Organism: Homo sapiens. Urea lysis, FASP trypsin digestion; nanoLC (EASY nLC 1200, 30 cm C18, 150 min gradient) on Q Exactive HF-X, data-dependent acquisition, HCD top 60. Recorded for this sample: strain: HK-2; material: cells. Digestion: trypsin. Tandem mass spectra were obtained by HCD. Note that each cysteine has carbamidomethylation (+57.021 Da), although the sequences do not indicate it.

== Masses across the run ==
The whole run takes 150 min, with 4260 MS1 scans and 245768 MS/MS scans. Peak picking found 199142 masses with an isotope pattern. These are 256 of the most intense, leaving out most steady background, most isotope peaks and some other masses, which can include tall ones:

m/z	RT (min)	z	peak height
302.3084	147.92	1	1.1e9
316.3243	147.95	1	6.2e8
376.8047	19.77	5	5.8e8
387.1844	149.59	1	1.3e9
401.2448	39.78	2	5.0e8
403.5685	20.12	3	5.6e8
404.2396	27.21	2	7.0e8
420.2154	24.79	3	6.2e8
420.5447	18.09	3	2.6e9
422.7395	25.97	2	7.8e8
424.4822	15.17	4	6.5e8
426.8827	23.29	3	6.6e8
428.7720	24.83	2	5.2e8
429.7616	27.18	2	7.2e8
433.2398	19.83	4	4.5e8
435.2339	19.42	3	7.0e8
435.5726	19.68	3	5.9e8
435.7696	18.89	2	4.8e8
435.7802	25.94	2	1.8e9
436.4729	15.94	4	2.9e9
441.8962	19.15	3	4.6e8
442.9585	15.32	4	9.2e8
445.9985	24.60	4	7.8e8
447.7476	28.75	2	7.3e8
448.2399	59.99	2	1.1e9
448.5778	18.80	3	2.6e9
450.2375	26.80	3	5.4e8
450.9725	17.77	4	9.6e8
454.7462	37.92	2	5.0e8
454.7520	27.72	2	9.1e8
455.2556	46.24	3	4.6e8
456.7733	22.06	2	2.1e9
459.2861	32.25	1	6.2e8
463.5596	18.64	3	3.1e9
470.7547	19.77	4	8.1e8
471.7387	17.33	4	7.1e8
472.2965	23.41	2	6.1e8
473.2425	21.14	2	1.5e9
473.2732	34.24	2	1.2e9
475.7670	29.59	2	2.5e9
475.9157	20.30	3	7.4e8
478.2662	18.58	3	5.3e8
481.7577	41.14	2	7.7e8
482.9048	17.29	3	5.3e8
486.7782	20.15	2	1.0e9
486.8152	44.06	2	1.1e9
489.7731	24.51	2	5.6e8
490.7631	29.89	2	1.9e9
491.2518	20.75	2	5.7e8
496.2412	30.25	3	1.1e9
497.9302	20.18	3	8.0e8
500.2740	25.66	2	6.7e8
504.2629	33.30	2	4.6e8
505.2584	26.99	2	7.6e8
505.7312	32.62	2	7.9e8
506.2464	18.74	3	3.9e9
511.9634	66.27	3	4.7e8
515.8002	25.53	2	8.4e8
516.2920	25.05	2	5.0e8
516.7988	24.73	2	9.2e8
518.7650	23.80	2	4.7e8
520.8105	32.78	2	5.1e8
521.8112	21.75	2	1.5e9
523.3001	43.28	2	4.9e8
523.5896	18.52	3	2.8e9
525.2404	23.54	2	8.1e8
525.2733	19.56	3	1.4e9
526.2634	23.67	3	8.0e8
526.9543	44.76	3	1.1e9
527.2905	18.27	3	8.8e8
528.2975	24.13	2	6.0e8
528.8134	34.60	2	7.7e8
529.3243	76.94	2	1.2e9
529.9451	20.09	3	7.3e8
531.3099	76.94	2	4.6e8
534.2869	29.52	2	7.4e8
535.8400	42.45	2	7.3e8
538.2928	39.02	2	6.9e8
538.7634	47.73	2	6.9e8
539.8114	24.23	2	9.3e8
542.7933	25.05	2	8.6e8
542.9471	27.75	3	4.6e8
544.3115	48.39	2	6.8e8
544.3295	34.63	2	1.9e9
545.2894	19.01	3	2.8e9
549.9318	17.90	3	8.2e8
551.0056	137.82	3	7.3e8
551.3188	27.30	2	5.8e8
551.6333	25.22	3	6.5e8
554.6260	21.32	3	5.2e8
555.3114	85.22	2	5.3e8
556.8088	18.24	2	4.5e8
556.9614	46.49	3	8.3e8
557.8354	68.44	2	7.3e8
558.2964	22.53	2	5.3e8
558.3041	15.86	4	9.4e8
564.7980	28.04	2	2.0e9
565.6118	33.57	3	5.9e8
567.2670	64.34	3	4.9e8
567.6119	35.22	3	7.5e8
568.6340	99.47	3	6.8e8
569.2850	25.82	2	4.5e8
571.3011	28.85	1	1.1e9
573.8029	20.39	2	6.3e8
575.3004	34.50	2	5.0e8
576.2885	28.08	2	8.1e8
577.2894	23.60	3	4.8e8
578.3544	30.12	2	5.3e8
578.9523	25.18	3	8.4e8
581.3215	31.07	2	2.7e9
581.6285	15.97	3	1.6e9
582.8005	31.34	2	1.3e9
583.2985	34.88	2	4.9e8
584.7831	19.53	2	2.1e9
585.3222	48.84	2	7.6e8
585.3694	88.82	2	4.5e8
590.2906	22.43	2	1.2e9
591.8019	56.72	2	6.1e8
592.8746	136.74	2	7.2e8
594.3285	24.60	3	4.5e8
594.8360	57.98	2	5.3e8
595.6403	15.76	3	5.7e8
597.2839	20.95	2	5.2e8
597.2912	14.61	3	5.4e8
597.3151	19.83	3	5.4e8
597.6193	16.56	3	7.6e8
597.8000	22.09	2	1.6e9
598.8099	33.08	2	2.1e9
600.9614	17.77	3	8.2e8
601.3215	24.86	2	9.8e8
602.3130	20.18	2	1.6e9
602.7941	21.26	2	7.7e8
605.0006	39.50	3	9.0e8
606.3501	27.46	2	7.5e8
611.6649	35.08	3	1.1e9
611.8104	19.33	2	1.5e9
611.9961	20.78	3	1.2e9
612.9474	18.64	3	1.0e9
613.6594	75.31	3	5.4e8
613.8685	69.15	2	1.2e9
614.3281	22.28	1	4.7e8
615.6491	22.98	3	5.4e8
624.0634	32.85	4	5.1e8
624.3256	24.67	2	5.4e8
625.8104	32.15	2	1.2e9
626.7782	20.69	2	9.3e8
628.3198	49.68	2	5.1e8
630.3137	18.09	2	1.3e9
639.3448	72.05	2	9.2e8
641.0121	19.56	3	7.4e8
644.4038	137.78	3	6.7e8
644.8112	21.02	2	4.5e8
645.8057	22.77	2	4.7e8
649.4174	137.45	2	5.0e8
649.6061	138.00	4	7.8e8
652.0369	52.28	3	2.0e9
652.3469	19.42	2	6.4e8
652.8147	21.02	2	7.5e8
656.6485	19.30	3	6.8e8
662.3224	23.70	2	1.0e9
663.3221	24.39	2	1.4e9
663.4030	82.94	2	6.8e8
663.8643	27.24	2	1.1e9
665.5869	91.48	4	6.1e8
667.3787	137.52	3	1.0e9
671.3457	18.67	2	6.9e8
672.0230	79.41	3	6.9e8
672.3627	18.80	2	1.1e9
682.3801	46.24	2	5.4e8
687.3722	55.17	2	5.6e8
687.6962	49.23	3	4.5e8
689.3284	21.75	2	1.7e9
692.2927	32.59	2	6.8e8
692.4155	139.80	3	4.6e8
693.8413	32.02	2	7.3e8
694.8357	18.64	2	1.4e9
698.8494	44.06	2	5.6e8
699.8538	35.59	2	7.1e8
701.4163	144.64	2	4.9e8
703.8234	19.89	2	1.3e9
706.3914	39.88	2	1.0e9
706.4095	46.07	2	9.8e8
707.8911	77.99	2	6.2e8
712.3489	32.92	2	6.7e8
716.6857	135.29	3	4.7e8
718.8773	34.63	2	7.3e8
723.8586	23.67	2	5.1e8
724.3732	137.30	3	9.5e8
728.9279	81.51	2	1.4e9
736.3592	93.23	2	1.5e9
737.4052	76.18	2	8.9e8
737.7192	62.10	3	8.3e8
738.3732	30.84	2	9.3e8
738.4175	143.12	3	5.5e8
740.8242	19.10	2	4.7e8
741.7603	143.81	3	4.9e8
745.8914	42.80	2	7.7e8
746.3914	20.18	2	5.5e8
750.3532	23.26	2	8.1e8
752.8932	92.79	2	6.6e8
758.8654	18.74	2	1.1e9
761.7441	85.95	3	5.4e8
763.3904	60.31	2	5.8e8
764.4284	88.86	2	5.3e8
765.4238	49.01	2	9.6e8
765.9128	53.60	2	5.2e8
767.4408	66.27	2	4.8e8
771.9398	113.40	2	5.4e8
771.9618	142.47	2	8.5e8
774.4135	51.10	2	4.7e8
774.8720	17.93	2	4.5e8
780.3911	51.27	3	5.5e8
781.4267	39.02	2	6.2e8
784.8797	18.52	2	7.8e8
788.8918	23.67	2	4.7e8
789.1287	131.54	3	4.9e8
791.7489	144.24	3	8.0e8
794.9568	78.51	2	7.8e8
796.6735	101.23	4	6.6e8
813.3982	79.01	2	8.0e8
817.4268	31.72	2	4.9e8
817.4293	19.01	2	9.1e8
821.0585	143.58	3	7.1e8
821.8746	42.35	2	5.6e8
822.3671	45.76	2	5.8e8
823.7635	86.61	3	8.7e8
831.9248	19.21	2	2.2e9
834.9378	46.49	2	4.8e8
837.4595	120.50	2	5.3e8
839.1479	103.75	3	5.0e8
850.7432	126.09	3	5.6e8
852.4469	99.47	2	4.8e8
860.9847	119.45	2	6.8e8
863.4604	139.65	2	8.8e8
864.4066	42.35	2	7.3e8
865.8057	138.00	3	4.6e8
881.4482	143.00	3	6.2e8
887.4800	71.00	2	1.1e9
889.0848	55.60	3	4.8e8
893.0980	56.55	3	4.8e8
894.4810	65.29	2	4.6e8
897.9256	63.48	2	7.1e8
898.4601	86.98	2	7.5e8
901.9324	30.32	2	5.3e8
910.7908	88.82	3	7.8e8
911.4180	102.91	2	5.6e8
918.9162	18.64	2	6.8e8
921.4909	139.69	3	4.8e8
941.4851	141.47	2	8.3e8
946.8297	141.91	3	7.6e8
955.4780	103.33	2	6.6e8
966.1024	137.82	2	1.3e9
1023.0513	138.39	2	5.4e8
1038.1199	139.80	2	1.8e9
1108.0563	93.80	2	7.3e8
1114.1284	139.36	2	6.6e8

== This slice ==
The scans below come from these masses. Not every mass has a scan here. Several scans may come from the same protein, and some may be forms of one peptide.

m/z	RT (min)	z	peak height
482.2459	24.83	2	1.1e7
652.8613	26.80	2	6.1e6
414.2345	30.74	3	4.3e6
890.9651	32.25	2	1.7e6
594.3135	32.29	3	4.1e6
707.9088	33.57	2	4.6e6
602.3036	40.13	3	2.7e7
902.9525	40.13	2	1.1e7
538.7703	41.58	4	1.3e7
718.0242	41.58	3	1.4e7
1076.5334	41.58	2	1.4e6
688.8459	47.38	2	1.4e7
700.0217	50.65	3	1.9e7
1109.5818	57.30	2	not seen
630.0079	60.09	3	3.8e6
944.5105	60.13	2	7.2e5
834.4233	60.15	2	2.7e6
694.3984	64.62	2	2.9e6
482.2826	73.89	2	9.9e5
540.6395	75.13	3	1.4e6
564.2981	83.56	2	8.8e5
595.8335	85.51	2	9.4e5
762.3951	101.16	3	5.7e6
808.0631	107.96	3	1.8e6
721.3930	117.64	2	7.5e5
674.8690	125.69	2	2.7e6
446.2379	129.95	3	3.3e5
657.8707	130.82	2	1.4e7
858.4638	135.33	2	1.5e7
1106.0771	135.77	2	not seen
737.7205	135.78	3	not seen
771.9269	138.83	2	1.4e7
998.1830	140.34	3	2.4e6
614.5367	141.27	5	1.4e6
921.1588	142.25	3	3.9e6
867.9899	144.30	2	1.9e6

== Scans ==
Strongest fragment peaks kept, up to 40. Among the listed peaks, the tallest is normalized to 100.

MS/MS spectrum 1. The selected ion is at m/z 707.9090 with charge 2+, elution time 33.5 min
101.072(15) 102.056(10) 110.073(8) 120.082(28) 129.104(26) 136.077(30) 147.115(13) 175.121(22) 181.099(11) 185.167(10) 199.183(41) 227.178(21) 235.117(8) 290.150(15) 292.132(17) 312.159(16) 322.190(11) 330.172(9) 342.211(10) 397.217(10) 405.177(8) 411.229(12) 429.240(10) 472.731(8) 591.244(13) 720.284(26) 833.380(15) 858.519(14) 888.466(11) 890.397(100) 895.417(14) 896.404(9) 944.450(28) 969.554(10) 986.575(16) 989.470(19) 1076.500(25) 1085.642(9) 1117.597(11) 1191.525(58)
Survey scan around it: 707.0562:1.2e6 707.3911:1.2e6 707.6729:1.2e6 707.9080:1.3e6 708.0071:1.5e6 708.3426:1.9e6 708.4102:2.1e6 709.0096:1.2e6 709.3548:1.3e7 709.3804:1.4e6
Best hit: ESLVQTQQQLIK
Probability: 90%
Could also be: nothing close
Marked peaks: 129.104 [y1-H2O], 986.575 [y8], 312.159 [b3-H2O], 101.072 [imm. Q], 858.519 [y7], 147.115 [y1], 411.229 [b4-H2O], 429.240 [b4], 969.554 [y8-NH3], 102.056 [a1], 330.172 [b3], 1085.642 [y9]

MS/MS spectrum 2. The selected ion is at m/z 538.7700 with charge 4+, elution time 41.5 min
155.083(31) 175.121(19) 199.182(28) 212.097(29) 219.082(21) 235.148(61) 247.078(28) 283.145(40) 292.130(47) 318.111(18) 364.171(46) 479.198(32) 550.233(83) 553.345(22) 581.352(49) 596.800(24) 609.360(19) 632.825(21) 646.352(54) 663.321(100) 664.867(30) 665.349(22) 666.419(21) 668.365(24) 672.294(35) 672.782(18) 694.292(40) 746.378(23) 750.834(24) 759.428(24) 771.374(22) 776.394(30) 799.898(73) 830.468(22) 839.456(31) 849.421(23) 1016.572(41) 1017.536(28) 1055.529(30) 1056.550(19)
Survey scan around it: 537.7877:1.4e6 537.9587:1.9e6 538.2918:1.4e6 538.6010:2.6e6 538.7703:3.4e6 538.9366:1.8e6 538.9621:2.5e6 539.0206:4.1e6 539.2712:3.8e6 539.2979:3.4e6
Best hit: SGFYVGSYVHGAMQSPSLHK
Probability: 90%
Could also be: nothing close
Marked peaks: 799.898 [y15²⁺], 581.352 [y5], 292.130 [b3], 1055.529 [y10], 596.800 [y11²⁺], 668.365 [y6], 849.421 [y16²⁺], 771.374 [y14²⁺]

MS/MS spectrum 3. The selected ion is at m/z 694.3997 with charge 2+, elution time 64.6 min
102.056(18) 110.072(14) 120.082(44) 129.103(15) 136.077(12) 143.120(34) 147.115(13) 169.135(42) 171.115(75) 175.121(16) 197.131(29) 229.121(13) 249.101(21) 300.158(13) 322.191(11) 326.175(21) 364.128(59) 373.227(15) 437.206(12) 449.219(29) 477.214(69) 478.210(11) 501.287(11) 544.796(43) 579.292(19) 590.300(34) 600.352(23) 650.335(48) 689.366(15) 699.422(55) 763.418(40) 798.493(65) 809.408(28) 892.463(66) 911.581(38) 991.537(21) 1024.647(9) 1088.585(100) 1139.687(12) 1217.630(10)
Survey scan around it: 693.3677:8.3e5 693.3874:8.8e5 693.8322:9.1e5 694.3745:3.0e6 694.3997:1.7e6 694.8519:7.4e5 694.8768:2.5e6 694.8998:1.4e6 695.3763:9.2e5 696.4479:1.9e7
Best hit: TNNFIIAVKDPR
Probability: 45%
Could also be: nothing close
Marked peaks: 477.214 [b4], 798.493 [y7], 120.082 [imm. F], 911.581 [y8], 590.300 [b5], 449.219 [a4], 175.121 [y1]

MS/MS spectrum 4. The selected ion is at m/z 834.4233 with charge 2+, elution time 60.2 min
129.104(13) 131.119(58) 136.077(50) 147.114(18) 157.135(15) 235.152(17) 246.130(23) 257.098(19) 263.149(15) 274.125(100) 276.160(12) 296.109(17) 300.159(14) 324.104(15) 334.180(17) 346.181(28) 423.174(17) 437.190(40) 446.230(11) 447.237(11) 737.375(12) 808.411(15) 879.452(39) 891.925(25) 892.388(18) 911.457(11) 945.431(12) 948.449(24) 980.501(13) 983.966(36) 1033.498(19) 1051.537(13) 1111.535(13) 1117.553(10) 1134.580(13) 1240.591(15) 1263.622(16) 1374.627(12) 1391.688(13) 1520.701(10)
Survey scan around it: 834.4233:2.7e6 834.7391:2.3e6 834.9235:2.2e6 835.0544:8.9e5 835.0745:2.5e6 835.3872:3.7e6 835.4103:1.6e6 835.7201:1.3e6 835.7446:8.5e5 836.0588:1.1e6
Best hit: VSIQEAESYAESVGAK
Probability: 55%
Could also be: nothing close
Marked peaks: 136.077 [imm. Y], 147.114 [y1], 1240.591 [y12], 129.104 [y1-H2O], 1111.535 [y11], 911.457 [y9]

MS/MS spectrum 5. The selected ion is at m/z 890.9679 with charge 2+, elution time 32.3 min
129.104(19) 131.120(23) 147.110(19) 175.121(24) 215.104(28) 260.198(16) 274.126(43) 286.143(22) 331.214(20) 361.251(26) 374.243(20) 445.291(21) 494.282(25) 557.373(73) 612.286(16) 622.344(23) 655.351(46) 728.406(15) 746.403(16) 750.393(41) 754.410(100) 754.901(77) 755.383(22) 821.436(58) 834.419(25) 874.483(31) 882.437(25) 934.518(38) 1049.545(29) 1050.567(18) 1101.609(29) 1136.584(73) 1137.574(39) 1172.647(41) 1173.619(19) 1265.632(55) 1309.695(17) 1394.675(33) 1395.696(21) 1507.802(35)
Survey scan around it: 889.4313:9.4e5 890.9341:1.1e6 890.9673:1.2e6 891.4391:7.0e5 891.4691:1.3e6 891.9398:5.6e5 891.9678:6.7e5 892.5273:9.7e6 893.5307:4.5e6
Best hit: LCPTHADSLNNLANIK
Probability: 99%
Could also be: nothing close
Marked peaks: 754.410 [y14²⁺], 655.351 [y12²⁺], 274.126 [b2], 1172.647 [y11], 1507.802 [y14], 1101.609 [y10], 882.437 [precursor-NH3²⁺], 834.419 [y15²⁺], 374.243 [y3], 129.104 [y1-H2O], 147.110 [y1], 1309.695 [y12], 612.286 [b11²⁺], 260.198 [y2]
Probable second peptide in the scan: VDATEESDLAQQYGVR, charge 2, m/z 890.94; its peaks: 175.121 [y1], 215.104 [b2], 286.143 [b3], 331.214 [y3], 750.393 [y6], 821.436 [y7], 934.518 [y8], 1049.545 [y9], 1136.584 [y10], 1265.632 [y11], 1394.675 [y12]

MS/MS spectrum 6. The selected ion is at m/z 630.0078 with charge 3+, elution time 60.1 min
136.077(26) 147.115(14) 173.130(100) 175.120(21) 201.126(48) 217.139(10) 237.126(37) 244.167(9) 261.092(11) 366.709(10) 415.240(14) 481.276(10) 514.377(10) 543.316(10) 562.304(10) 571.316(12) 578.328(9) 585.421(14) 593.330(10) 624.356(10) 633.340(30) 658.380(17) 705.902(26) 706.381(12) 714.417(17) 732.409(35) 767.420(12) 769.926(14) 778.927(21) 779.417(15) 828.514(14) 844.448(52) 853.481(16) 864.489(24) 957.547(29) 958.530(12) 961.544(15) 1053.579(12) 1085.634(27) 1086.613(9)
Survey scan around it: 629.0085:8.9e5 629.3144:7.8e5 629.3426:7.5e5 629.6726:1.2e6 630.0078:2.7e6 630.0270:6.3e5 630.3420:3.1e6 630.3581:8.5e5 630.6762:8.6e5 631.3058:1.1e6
Best hit: SLMEQDVKENEALLLR
Probability: 90%
Could also be: nothing close
Marked peaks: 173.130 [a2], 844.448 [y14²⁺], 201.126 [b2], 957.547 [y8], 1085.634 [y9], 778.927 [y13²⁺], 175.120 [y1], 769.926 [y13-H2O²⁺], 261.092 [internal-ME], 514.377 [y4]

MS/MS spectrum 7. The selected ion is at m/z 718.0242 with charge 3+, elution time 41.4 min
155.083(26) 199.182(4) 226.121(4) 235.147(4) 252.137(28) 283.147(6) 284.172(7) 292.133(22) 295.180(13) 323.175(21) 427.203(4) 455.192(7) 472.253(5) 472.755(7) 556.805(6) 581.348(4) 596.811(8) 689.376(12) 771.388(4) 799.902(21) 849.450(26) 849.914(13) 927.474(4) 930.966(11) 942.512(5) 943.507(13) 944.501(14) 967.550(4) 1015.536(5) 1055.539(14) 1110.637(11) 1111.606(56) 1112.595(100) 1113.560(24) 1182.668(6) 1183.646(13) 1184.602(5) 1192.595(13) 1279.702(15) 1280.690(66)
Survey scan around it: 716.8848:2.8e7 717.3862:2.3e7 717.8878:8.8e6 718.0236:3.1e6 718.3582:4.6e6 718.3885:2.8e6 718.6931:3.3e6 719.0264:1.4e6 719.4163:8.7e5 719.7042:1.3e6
Same neutral mass as scan 2, at another charge and at about the same time. The peaks in common include scan 2's b3, y5, y10, y11²⁺, y14²⁺ and y15²⁺.
Best hit: SGFYVGSYVHGAMQSPSLHK
Probability: 90%
Could also be: nothing close
Marked peaks: 292.133 [b3], 799.902 [y15²⁺], 1055.539 [y10], 1192.595 [y11], 930.966 [y17²⁺], 596.811 [y11²⁺], 284.172 [y2], 455.192 [b4], 427.203 [a4], 927.474 [y8], 771.388 [y14²⁺], 581.348 [y5]

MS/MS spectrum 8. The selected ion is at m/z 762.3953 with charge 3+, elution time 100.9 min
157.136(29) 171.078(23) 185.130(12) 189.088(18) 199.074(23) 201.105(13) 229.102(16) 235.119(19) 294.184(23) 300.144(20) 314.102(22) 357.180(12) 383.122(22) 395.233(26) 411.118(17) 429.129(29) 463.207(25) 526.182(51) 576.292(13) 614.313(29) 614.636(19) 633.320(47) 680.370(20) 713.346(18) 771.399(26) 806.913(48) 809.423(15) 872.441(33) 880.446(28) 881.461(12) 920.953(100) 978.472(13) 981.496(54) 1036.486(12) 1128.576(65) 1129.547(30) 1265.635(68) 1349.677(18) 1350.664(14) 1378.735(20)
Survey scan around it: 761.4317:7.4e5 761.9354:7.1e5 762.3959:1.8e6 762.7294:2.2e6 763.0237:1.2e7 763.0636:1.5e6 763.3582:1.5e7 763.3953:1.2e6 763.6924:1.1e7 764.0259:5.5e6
Best hit: AIELQPHFPDAYCNLANALK
Probability: 60%
Could also be: nothing close
Marked peaks: 920.953 [b16²⁺], 157.136 [a2], 1349.677 [y12], 185.130 [b2]

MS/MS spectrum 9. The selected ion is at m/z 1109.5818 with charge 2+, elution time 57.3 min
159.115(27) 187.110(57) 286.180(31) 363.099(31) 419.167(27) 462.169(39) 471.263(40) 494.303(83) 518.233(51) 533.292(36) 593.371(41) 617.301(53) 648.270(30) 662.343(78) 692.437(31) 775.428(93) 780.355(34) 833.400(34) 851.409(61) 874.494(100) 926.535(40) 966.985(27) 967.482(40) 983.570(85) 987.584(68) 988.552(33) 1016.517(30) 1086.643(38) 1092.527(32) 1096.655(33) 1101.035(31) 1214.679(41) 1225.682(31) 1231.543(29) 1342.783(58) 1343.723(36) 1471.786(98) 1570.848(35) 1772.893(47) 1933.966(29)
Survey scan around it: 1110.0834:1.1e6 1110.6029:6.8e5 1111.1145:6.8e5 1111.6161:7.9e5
Best hit: SVVCSDVEQQVIVIEEEKK
Probability: 99%
Could also be: nothing close
Marked peaks: 874.494 [y7], 1471.786 [y12], 775.428 [y6], 662.343 [y5], 987.584 [y8], 1342.783 [y11], 187.110 [b2], 1772.893 [y15], 1214.679 [y10], 967.482 [y16²⁺ M+1], 462.169 [internal-VCSD], 1086.643 [y9], 533.292 [y4], 1570.848 [y13], 286.180 [b3], 363.099 [internal-CSD], 1101.035 [precursor-NH3²⁺], 648.270 [b6], 1016.517 [y17²⁺], 1231.543 [b11], 966.985 [y16²⁺], 159.115 [a2]

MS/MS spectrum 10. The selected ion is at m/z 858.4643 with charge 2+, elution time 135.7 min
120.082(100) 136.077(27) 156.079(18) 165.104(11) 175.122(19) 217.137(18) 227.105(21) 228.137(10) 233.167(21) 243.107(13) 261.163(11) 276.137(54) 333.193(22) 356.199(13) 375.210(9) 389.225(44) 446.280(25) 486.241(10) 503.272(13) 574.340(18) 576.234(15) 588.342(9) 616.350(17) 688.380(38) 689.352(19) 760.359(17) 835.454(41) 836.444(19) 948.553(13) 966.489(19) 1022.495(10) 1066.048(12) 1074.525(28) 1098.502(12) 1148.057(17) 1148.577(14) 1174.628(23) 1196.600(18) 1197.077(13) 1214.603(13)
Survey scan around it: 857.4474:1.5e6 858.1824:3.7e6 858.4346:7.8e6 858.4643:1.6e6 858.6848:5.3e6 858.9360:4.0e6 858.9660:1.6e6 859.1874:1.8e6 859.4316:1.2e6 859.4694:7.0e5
Best hit: FQLLVQQVALGTMMH
Probability: 75%
Could also be: nothing close
Marked peaks: 120.082 [imm. F], 276.137 [b2], 389.225 [b3], 156.079 [y1], 1196.600 [y11-H2O], 760.359 [y7], 576.234 [y5], 356.199 [internal-VQQ], 1214.603 [y11]

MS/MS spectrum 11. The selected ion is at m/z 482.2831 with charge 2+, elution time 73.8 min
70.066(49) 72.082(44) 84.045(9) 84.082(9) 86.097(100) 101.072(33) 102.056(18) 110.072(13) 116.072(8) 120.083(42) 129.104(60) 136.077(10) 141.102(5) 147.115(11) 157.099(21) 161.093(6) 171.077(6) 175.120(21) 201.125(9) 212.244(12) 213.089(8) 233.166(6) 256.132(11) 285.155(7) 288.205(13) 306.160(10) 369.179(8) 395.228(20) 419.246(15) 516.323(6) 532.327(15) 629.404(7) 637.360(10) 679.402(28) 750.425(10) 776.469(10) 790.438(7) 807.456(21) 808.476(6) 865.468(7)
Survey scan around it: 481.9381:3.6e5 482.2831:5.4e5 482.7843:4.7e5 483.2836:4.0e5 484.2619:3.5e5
Best hit: GVQFLLMR
Probability: 99%
Could also be: nothing close
Marked peaks: 86.097 [imm. L/I], 129.104 [a2], 72.082 [imm. V], 120.083 [imm. F], 101.072 [imm. Q], 679.402 [y5], 175.120 [y1], 807.456 [y6], 157.099 [b2], 419.246 [y3], 532.327 [y4], 306.160 [y2], 84.045 [imm. Q-NH3], 285.155 [b3], 790.438 [y6-NH3]

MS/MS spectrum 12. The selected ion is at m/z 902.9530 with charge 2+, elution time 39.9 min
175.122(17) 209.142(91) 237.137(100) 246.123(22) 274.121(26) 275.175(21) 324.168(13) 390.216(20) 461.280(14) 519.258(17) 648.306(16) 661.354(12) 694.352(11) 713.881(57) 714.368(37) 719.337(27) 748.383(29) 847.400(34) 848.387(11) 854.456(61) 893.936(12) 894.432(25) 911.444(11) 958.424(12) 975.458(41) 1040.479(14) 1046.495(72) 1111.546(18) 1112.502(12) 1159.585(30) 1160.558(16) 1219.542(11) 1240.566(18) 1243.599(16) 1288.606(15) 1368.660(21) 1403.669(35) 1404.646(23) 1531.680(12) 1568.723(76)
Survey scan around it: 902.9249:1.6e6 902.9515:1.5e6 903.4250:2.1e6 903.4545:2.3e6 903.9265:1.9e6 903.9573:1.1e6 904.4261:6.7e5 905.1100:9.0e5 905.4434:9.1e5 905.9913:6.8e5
Best hit: HVSIQEAESYAESVGAK
Probability: 99%
Could also be: nothing close
Marked peaks: 237.137 [b2], 209.142 [a2], 1568.723 [y15], 894.432 [b8], 275.175 [y3], 1240.566 [y12], 1111.546 [y11], 1040.479 [y10], 461.280 [y5], 324.168 [b3], 893.936 [precursor-H2O²⁺], 661.354 [y7], 911.444 [y9], 694.352 [b6]

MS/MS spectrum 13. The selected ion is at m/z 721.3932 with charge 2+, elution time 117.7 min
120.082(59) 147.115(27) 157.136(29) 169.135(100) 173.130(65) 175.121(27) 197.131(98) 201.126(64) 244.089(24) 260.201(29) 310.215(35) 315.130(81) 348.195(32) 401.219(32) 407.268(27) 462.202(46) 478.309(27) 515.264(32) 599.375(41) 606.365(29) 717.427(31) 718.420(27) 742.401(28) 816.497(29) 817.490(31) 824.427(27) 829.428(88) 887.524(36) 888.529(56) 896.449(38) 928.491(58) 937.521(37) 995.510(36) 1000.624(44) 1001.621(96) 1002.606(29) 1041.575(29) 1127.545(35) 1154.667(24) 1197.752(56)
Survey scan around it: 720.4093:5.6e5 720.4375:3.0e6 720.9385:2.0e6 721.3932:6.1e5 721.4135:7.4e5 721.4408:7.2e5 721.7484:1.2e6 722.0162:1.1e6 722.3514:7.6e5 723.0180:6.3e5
Best hit: SIFVVFDSIESAK
Probability: 80%
Could also be: nothing close
Marked peaks: 173.130 [a2], 201.126 [b2], 120.082 [imm. F], 896.449 [y8], 995.510 [y9], 348.195 [b3], 147.115 [y1]

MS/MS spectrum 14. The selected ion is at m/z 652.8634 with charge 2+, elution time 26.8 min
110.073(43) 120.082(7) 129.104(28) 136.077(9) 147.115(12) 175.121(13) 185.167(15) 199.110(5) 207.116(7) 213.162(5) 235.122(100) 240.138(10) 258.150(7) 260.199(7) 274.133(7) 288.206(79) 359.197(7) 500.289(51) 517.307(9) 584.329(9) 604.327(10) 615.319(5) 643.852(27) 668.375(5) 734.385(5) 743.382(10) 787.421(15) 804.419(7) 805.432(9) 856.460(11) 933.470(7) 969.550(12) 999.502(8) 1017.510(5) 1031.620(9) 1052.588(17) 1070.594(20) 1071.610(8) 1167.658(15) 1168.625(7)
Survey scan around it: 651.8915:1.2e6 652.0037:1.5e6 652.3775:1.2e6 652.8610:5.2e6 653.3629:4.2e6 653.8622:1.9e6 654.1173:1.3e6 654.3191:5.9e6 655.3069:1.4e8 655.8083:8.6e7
Best hit: HPTLLQDPDLR
Probability: 99%
Could also be: nothing close
Marked peaks: 235.122 [b2], 288.206 [y2], 500.289 [y4], 110.073 [imm. H], 643.852 [precursor-H2O²⁺], 1070.594 [y9], 1052.588 [y9-H2O], 787.421 [b7-H2O], 1167.658 [y10], 175.121 [y1], 969.550 [y8], 856.460 [y7], 743.382 [y6], 584.329 [y10²⁺], 805.432 [b7], 999.502 [b9-H2O], 199.110 [internal-PT], 1017.510 [b9], 615.319 [y5]

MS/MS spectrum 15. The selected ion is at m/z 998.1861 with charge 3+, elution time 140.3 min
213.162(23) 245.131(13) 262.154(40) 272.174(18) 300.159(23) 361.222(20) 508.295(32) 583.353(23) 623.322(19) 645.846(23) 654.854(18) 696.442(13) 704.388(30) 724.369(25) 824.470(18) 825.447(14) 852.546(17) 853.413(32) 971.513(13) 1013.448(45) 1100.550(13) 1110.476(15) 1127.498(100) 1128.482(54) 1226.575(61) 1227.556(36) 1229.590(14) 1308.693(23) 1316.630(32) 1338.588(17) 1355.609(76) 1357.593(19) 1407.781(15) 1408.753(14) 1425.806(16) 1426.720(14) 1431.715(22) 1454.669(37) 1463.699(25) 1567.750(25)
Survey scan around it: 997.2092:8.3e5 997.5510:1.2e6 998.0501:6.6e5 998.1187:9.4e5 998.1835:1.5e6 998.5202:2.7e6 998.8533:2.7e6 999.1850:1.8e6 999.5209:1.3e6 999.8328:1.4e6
Best hit: EGLIGLLQEGNTTVLVEVNCETDFVSR
Probability: 99%
Could also be: nothing close
Marked peaks: 1127.498 [y9], 1355.609 [y11], 1226.575 [y10], 1013.448 [y8], 262.154 [y2], 1454.669 [y12], 853.413 [y7], 508.295 [y4], 724.369 [y6], 1567.750 [y13], 213.162 [internal-VL], 583.353 [b6], 300.159 [b3], 1308.693 [b13-H2O], 361.222 [y3], 623.322 [y5], 1338.588 [y11-NH3], 1110.476 [y9-NH3], 1407.781 [b14-H2O], 1408.753 [b14-NH3], 245.131 [y2-NH3], 696.442 [b7]

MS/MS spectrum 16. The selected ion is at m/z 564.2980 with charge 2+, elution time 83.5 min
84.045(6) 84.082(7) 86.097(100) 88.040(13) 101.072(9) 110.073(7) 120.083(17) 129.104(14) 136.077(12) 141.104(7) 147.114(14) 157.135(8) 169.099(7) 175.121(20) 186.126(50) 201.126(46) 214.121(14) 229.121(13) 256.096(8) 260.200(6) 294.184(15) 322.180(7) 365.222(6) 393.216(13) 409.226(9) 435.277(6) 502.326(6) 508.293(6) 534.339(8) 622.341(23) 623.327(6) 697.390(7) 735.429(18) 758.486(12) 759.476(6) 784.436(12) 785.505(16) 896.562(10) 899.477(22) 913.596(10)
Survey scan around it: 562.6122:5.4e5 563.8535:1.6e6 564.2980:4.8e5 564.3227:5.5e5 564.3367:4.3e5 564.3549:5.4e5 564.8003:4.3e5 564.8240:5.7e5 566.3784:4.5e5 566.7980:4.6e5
Best hit: DLDSYVFLR
Probability: 99%
Could also be: nothing close
Marked peaks: 86.097 [imm. L/I], 201.126 [a2], 899.477 [y7], 175.121 [y1], 120.083 [imm. F], 229.121 [b2], 88.040 [a1], 136.077 [imm. Y], 784.436 [y6], 534.339 [y4], 697.390 [y5], 435.277 [y3]

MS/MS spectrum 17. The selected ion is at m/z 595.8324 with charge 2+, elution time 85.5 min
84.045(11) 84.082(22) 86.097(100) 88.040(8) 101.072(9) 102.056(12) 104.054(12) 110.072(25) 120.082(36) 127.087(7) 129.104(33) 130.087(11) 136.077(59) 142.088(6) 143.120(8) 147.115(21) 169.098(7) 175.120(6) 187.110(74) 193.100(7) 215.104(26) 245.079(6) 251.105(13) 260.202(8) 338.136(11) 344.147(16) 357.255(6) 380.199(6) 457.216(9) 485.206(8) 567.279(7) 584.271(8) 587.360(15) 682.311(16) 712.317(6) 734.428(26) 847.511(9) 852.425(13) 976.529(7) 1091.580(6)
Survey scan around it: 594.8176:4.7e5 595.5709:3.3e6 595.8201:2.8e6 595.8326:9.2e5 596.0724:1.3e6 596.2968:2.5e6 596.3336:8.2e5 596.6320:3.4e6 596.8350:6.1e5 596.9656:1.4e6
Best hit: VDELFAEIVR
Probability: 99%
Could also be: nothing close
Marked peaks: 86.097 [imm. L/I], 187.110 [a2], 120.082 [imm. F], 215.104 [b2], 734.428 [y6], 344.147 [b3], 587.360 [y5], 102.056 [imm. E], 84.045 [imm. E-H2O], 847.511 [y7], 88.040 [imm. D], 245.079 [internal-DE], 175.120 [y1], 1091.580 [y9]

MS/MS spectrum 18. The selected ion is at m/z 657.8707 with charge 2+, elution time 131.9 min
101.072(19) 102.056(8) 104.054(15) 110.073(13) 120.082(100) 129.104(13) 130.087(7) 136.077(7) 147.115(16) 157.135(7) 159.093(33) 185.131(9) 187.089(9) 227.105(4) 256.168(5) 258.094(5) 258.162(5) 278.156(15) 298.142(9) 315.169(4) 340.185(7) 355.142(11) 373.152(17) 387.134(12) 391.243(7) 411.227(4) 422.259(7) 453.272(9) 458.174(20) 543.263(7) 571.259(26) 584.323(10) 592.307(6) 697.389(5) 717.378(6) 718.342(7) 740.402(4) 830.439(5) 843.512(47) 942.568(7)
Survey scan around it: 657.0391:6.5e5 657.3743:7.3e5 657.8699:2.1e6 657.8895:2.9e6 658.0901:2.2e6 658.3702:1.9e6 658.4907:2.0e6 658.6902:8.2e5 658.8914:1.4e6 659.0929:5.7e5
Best hit: EGWVPLEIMIK
Probability: 75%
Could also be: nothing close
Marked peaks: 843.512 [y7], 159.093 [imm. W], 373.152 [b3], 147.115 [y1], 104.054 [imm. M], 129.104 [y1-H2O], 355.142 [b3-H2O], 102.056 [a1], 422.259 [y7²⁺], 130.087 [y1-NH3], 391.243 [y3]

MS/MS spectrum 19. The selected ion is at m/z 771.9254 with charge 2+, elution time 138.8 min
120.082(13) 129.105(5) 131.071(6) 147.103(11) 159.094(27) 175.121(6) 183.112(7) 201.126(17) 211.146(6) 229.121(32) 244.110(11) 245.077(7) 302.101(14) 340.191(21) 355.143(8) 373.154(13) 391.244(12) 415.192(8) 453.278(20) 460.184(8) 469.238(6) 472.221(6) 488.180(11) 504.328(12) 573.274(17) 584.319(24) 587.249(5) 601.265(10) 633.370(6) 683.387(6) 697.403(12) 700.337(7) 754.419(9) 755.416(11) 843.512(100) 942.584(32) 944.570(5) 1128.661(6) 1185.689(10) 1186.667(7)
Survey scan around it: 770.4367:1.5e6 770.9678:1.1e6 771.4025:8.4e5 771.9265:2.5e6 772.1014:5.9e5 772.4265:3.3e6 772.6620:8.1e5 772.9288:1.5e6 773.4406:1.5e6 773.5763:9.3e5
Best hit: LDEGWVPLEIMIK
Probability: 99%
Could also be: nothing close
Marked peaks: 843.512 [y7], 229.121 [b2], 942.584 [y8], 159.094 [imm. W], 584.319 [internal-PLEIM], 340.191 [internal-PLE], 453.278 [internal-PLEI], 573.274 [a5], 201.126 [a2], 302.101 [internal-DEG], 373.154 [internal-EGW], 391.244 [y3], 697.403 [internal-PLEIMI], 504.328 [y4], 488.180 [internal-DEGW], 244.110 [internal-GW], 601.265 [b5], 1185.689 [y10], 355.143 [internal-EGW-H2O], 415.192 [b4], 700.337 [b6], 1128.661 [y9], 633.370 [y5], 472.221 [internal-EGWV], 211.146 [internal-PL], 129.105 [y1-H2O]

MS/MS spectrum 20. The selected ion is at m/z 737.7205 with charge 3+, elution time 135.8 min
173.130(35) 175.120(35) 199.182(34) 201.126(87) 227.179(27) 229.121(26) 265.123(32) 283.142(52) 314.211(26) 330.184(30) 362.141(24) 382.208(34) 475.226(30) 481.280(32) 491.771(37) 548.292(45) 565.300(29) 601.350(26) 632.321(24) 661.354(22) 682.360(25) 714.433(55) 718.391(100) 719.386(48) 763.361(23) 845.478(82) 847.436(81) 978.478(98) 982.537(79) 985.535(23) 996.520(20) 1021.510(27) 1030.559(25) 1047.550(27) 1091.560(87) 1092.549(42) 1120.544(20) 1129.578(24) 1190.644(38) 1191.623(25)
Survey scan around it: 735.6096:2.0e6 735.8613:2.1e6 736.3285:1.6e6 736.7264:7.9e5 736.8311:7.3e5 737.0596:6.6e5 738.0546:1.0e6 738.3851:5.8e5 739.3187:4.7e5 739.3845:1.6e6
Best hit: EYSLFPGQVVIMEGINTTGR
Probability: 90%
Could also be: nothing close
Marked peaks: 718.391 [y7], 978.478 [y9], 1091.560 [y10], 847.436 [y8], 283.142 [internal-PGQ], 1190.644 [y11], 175.120 [y1], 265.123 [a2], 481.280 [internal-PGQVV], 475.226 [b4-H2O], 1021.510 [b9], 362.141 [b3-H2O]

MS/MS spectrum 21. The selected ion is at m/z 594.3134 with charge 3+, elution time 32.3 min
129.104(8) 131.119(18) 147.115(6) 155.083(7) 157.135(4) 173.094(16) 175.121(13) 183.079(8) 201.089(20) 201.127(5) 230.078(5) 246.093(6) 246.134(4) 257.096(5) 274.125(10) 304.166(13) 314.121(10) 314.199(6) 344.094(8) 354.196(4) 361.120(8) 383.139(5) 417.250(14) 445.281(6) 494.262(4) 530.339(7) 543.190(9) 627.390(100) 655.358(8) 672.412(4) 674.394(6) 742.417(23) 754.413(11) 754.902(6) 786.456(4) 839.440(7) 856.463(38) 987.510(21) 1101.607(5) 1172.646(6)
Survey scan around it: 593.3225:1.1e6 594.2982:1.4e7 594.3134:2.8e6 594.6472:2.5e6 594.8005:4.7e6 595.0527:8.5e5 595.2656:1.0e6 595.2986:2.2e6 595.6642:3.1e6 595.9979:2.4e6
Same neutral mass as scan 5, in a different charge state and at about the same time. Shared peaks include scan 5's b2, y1, y10, y11, y12²⁺ and y14²⁺.
Best hit: LCPTHADSLNNLANIK
Probability: 90%
Could also be: nothing close
Marked peaks: 754.413 [y14²⁺], 274.125 [b2], 129.104 [y1-H2O], 655.358 [y12²⁺], 147.115 [y1], 445.281 [y4], 1172.646 [y11], 1101.607 [y10], 786.456 [y7], 246.134 [a2], 672.412 [y6]

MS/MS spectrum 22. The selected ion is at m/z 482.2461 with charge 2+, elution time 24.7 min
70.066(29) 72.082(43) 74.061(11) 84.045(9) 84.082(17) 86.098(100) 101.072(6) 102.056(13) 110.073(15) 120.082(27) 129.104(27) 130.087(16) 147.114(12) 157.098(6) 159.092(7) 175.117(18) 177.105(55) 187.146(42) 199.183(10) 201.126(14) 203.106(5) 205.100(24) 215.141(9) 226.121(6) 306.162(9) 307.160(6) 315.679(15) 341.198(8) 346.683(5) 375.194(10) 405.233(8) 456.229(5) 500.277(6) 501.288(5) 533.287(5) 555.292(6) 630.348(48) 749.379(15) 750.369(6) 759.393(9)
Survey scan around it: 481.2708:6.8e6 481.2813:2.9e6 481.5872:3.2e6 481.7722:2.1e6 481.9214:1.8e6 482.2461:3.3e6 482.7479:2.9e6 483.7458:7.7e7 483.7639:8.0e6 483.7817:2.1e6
Best hit: GFEPQVMR
Probability: 99%
Could also be: nothing close
Marked peaks: 177.105 [a2], 630.348 [y5], 72.082 [imm. V], 70.066 [imm. P], 120.082 [imm. F], 205.100 [b2], 175.117 [y1], 315.679 [y5²⁺], 102.056 [imm. E], 306.162 [y2], 84.045 [imm. E-H2O], 759.393 [y6], 405.233 [y3], 101.072 [imm. Q], 307.160 [y5-NH3²⁺], 226.121 [internal-PQ], 533.287 [y4]

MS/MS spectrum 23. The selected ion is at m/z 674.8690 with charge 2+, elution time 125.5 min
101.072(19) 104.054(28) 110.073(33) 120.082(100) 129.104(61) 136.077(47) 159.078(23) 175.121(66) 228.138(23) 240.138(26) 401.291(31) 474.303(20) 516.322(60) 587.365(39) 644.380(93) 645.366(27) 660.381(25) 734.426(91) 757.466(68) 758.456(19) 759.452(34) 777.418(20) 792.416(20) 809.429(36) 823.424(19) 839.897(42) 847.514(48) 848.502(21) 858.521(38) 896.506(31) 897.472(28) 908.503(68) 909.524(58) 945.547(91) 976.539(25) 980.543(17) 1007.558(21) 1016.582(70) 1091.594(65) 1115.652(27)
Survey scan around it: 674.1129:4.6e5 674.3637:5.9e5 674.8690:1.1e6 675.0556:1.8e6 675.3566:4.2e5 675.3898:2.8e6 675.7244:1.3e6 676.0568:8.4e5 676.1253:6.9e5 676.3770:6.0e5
Relative to scan 17, the neutral mass is about 158.07 Da heavier. Shared peaks include that scan's y1, y5, y6, y7 and y9.
Best hit: ASVDELFAEIVR
Probability: 99%
Could also be: nothing close
Marked peaks: 120.082 [imm. F], 734.426 [y6], 175.121 [y1], 1091.594 [y9], 516.322 [y4], 847.514 [y7], 587.365 [y5], 240.138 [b3-H2O], 976.539 [y8], 159.078 [b2]

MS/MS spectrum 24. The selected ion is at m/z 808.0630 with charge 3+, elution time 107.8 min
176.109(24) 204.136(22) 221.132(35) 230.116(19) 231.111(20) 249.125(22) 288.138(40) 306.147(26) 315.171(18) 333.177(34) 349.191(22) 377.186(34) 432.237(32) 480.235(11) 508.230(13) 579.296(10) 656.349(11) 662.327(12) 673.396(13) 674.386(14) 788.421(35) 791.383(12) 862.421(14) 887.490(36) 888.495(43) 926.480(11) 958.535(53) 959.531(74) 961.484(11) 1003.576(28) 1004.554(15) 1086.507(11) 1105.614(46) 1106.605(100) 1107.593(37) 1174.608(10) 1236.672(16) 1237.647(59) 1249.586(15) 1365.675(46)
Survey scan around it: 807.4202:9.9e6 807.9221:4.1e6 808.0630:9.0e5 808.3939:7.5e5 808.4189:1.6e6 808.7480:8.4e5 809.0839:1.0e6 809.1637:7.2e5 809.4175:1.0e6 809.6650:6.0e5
Best hit: SQYGLPEDAIVYCNFNQLYK
Probability: 60%
Could also be: nothing close
Marked peaks: 1249.586 [y9], 1086.507 [y8], 926.480 [y7]

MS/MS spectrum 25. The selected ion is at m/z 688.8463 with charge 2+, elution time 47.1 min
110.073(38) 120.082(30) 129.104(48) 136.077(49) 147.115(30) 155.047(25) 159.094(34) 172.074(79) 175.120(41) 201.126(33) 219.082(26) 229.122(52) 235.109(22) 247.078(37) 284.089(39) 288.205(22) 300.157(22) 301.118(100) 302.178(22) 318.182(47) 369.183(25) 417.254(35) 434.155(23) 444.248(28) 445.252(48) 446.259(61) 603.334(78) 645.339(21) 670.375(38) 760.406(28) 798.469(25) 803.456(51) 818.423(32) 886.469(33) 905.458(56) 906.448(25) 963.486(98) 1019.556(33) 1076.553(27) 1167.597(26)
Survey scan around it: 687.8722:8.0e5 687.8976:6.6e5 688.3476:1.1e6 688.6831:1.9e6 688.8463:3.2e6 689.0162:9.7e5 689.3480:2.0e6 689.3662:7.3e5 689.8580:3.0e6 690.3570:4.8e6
Best hit: GNEICLCIVGNK
Probability: 99%
Could also be: nothing close
Marked peaks: 301.118 [b3], 963.486 [y8], 172.074 [b2], 803.456 [y7], 129.104 [y1-H2O], 318.182 [y3], 284.089 [b3-NH3], 417.254 [y4], 147.115 [y1], 155.047 [b2-NH3], 434.155 [internal-CLC]

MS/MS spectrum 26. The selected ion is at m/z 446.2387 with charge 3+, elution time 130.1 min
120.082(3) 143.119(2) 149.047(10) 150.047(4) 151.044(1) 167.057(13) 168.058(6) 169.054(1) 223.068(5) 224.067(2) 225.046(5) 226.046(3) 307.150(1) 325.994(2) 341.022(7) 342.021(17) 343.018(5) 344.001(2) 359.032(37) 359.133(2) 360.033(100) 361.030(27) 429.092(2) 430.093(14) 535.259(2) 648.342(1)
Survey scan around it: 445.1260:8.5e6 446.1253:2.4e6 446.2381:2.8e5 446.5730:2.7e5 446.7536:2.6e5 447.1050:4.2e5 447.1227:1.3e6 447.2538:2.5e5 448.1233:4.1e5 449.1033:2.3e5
Best hit: GIEELFLDLCK
Probability: 90%
Could also be: nothing close
Marked peaks: 120.082 [imm. F], 143.119 [a2], 535.259 [y4], 307.150 [y2], 648.342 [y5]

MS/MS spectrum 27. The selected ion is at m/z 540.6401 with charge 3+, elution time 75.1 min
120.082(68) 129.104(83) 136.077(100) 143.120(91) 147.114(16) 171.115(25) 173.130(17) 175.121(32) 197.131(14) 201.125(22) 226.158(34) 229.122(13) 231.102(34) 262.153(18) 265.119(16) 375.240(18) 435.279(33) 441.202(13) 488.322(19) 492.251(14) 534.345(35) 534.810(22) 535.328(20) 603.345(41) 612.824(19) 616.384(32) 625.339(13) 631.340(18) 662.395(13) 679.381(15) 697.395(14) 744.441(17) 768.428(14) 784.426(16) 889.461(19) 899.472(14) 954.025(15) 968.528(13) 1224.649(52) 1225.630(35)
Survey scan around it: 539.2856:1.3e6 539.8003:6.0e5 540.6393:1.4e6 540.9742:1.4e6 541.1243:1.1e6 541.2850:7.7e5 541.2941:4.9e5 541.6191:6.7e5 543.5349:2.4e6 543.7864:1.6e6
Relative to scan 16, the neutral mass is about 492.32 Da heavier. Recurring here: that scan's y1, y3, y4 and y7.
Best hit: AVPKPDLDSYVFLR
Probability: 99%
Could also be: nothing close
Marked peaks: 136.077 [imm. Y], 143.120 [a2], 120.082 [imm. F], 1224.649 [y10], 534.345 [y4], 226.158 [internal-PK], 435.279 [y3], 175.121 [y1], 171.115 [b2], 201.125 [internal-DL-CO], 612.824 [y10²⁺], 899.472 [y7], 197.131 [internal-VP], 229.122 [internal-DL], 441.202 [internal-PDLD]

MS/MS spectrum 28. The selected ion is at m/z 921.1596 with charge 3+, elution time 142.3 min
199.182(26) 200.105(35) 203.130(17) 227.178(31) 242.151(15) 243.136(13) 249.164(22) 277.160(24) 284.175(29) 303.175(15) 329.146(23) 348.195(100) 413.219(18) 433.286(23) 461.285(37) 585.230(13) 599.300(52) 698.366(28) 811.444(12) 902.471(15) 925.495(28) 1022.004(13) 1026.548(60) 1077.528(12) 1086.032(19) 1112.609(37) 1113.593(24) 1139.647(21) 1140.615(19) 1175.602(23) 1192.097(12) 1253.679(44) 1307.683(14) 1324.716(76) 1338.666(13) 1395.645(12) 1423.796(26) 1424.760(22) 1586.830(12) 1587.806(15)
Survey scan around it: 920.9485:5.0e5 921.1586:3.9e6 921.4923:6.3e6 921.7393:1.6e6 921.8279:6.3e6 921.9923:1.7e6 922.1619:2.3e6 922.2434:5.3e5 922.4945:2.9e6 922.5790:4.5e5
Best hit: LAYLLQQTDEYVANLTNLVWEHK
Probability: 99%
Could also be: nothing close
Marked peaks: 348.195 [b3], 1324.716 [y11], 1026.548 [y8], 599.300 [y4], 1253.679 [y10], 461.285 [b4], 227.178 [internal-LL], 284.175 [y2], 925.495 [y7], 698.366 [y5], 199.182 [internal-LL-CO], 1423.796 [y12], 277.160 [internal-YL], 1175.602 [b10], 433.286 [a4], 249.164 [internal-YL-CO], 1139.647 [y9], 1086.032 [y18-NH3²⁺], 413.219 [y3], 242.151 [internal-LQ], 1307.683 [y11-NH3], 1022.004 [y17-NH3²⁺], 1338.666 [b11], 811.444 [y6], 1586.830 [y13]

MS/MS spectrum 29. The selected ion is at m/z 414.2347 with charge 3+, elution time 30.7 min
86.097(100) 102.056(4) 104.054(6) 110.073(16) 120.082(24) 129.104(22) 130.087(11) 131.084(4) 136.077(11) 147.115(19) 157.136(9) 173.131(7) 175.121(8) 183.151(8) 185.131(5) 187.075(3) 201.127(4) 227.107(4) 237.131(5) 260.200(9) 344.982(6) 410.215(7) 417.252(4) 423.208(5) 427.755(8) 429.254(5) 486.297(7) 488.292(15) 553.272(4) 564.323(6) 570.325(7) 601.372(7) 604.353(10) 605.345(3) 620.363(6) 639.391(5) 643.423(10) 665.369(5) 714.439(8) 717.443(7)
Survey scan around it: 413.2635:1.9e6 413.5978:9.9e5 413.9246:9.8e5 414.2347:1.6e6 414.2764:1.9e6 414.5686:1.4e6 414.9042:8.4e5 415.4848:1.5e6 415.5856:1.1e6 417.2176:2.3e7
Best hit: TGEVHIGGVMLK
Probability: 99%
Could also be: nothing close
Marked peaks: 86.097 [imm. L/I], 129.104 [y1-H2O], 147.115 [y1], 110.073 [imm. H], 130.087 [y1-NH3], 604.353 [y6], 260.200 [y2], 427.755 [y8²⁺], 570.325 [y11²⁺], 717.443 [y7], 104.054 [imm. M], 102.056 [imm. E], 131.084 [a2], 187.075 [internal-GE]

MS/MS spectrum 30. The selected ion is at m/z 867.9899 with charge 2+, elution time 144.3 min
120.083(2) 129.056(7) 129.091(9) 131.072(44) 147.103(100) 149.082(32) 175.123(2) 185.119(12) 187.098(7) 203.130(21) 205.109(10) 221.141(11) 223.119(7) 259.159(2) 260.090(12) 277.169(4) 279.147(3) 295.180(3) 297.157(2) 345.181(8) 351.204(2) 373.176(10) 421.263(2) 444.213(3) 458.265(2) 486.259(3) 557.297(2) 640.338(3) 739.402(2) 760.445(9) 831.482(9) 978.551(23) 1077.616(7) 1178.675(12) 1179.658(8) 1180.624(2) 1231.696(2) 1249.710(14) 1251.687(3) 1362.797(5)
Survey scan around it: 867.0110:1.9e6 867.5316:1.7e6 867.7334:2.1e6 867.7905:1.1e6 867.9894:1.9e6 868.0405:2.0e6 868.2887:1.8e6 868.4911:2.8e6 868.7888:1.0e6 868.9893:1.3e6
Best hit: SGDIIATVFAPLEVFR
Probability: 99%
Could also be: nothing close
Marked peaks: 978.551 [y8], 1249.710 [y11], 260.090 [b3], 1178.675 [y10], 373.176 [b4], 760.445 [y6], 831.482 [y7], 345.181 [a4], 1077.616 [y9], 1362.797 [y12], 486.259 [b5], 640.338 [b7-H2O], 739.402 [b8-H2O], 557.297 [b6], 458.265 [a5], 120.083 [imm. F], 175.123 [y1], 1231.696 [y11-H2O], 421.263 [y3]

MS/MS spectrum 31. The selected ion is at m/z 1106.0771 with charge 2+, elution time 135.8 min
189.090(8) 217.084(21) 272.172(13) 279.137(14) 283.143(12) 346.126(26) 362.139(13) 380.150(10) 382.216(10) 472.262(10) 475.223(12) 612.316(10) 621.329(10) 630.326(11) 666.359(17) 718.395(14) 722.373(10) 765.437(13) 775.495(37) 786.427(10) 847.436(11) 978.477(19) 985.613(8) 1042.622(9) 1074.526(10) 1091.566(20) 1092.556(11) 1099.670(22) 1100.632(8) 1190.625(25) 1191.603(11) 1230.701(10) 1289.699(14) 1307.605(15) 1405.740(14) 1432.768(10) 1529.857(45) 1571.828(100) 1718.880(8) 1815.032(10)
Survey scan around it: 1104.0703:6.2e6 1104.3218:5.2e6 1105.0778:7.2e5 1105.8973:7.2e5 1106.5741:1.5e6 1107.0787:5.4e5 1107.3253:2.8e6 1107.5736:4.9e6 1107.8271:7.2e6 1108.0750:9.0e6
Same neutral mass as scan 20, in a different charge state and at about the same time. Shared peaks include that scan's y7, y8, y9, y10 and y11.
Best hit: EYSLFPGQVVIMEGINTTGR
Probability: 90%
Could also be: nothing close
Marked peaks: 1571.828 [y15], 1190.625 [y11], 1091.566 [y10], 978.477 [y9], 1289.699 [y12], 718.395 [y7], 362.139 [b3-H2O], 283.143 [internal-PGQ], 475.223 [b4-H2O], 847.436 [y8], 786.427 [y15²⁺], 1074.526 [y10-NH3], 380.150 [b3], 1718.880 [y16]

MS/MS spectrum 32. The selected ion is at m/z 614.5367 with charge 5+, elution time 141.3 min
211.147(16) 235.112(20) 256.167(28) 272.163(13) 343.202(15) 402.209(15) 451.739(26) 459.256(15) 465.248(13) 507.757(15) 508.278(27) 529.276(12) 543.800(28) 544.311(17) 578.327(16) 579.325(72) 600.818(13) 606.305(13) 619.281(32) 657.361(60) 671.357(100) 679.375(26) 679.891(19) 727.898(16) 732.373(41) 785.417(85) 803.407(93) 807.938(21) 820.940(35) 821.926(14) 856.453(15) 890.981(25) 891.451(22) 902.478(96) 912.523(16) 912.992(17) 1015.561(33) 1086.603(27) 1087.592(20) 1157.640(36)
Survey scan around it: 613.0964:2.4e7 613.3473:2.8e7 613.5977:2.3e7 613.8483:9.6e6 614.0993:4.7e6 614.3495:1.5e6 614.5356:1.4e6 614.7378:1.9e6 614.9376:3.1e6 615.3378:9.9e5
Best hit: VDLHLLNHDGNIIDAASIAAIVALCHFR
Probability: 99%
Could also be: nothing close
Marked peaks: 671.357 [b12²⁺], 902.478 [y7], 803.407 [y6], 785.417 [b14²⁺], 579.325 [y10²⁺], 732.373 [y5], 1157.640 [y10], 820.940 [b15²⁺], 1015.561 [y8], 619.281 [y4], 256.167 [internal-IAA], 543.800 [y9²⁺], 1086.603 [y9], 508.278 [y8²⁺], 679.375 [y12²⁺], 451.739 [y7²⁺], 891.451 [b17-NH3²⁺], 807.938 [y15²⁺], 727.898 [b13²⁺], 578.327 [b5], 912.523 [y17-NH3²⁺], 343.202 [internal-AASI], 459.256 [y3], 402.209 [y6²⁺], 856.453 [b16²⁺], 606.305 [b11-NH3²⁺], 272.163 [internal-ASI], 465.248 [b4], 529.276 [b9²⁺]

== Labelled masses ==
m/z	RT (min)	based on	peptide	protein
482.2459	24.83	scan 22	GFEPQVMR	DDX46
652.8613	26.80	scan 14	HPTLLQDPDLR	SNX2
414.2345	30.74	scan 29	TGEVHIGGVMLK	FERMT2
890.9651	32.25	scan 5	LCPTHADSLNNLANIK	OGT
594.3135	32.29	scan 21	LCPTHADSLNNLANIK	OGT
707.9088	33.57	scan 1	ESLVQTQQQLIK	SNX2
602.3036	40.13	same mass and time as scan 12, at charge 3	HVSIQEAESYAESVGAK	RAB21
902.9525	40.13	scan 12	HVSIQEAESYAESVGAK	RAB21
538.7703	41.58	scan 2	SGFYVGSYVHGAMQSPSLHK	TSFM
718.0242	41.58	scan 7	SGFYVGSYVHGAMQSPSLHK	TSFM
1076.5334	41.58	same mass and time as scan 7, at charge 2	SGFYVGSYVHGAMQSPSLHK	TSFM
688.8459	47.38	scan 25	GNEICLCIVGNK	RAB21
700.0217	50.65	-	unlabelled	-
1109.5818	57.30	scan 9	SVVCSDVEQQVIVIEEEKK	DDX46
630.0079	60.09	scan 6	SLMEQDVKENEALLLR	FERMT2
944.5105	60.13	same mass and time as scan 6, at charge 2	SLMEQDVKENEALLLR	FERMT2
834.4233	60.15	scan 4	VSIQEAESYAESVGAK (uncertain)	RAB21, if the peptide is right
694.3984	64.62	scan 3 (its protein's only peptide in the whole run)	TNNFIIAVKDPR (only a guess)	GGT7, if the peptide is right (rests on one peptide)
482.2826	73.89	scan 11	GVQFLLMR	SLCO2A1
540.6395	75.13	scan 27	AVPKPDLDSYVFLR	GINS4
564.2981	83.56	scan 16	DLDSYVFLR	GINS4
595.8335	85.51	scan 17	VDELFAEIVR	RAP2B (or a close relative)
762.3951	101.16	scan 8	AIELQPHFPDAYCNLANALK (uncertain)	OGT, if the peptide is right
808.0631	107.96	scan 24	SQYGLPEDAIVYCNFNQLYK (uncertain)	OGT, if the peptide is right
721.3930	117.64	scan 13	SIFVVFDSIESAK (uncertain)	SSB, if the peptide is right
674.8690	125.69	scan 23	ASVDELFAEIVR	RAP2B
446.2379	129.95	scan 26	GIEELFLDLCK	RAB21
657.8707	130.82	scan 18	EGWVPLEIMIK (uncertain)	SSB, if the peptide is right
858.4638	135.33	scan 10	FQLLVQQVALGTMMH (uncertain)	TSFM, if the peptide is right
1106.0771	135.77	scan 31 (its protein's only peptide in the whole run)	EYSLFPGQVVIMEGINTTGR	POLA2 (rests on one peptide)
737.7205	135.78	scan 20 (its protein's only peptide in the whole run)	EYSLFPGQVVIMEGINTTGR	POLA2 (rests on one peptide)
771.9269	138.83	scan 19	LDEGWVPLEIMIK	SSB
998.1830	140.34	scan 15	EGLIGLLQEGNTTVLVEVNCETDFVSR	TSFM
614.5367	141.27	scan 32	VDLHLLNHDGNIIDAASIAAIVALCHFR	EXOSC9
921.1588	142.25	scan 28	LAYLLQQTDEYVANLTNLVWEHK	SMARCA2
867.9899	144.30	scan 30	SGDIIATVFAPLEVFR	XPR1

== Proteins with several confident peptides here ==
- Scans 1 and 14: 2 peptides of Sorting nexin-2 (SNX2, O60749). These scans cover residues 249-259 and 495-506 of its 519 residues.
- Scans 2, 7 and 15: 2 peptides of Elongation factor Ts, mitochondrial (TSFM, P43897). These scans cover residues 104-130 and 209-228 of its 325 residues. Scan 10 may belong here too.
- Scans 6 and 29: 2 peptides of Fermitin family homolog 2 (FERMT2, Q96AC1). These scans cover residues 36-47 and 258-273 of its 680 residues.
- Scans 9 and 22: 2 peptides of Probable ATP-dependent RNA helicase DDX46 (DDX46, Q7L014). These scans cover residues 538-545 and 587-605 of its 1031 residues.
- Scans 12, 25 and 26: 3 peptides of Ras-related protein Rab-21 (RAB21, Q9UL25). These scans cover residues 122-133, 141-157 and 168-178 of its 225 residues. Scan 4 may belong here too.
- Scans 16 and 27: 2 peptides of DNA replication complex GINS protein SLD5 (GINS4, Q9BRT9). These scans cover residues 161-174 of its 223 residues.
- Scans 17 and 23: 2 peptides of Ras-related protein Rap-2b (RAP2B, P61225). These scans cover residues 151-162 of its 183 residues. 1 of the peptides could also come from a close relative.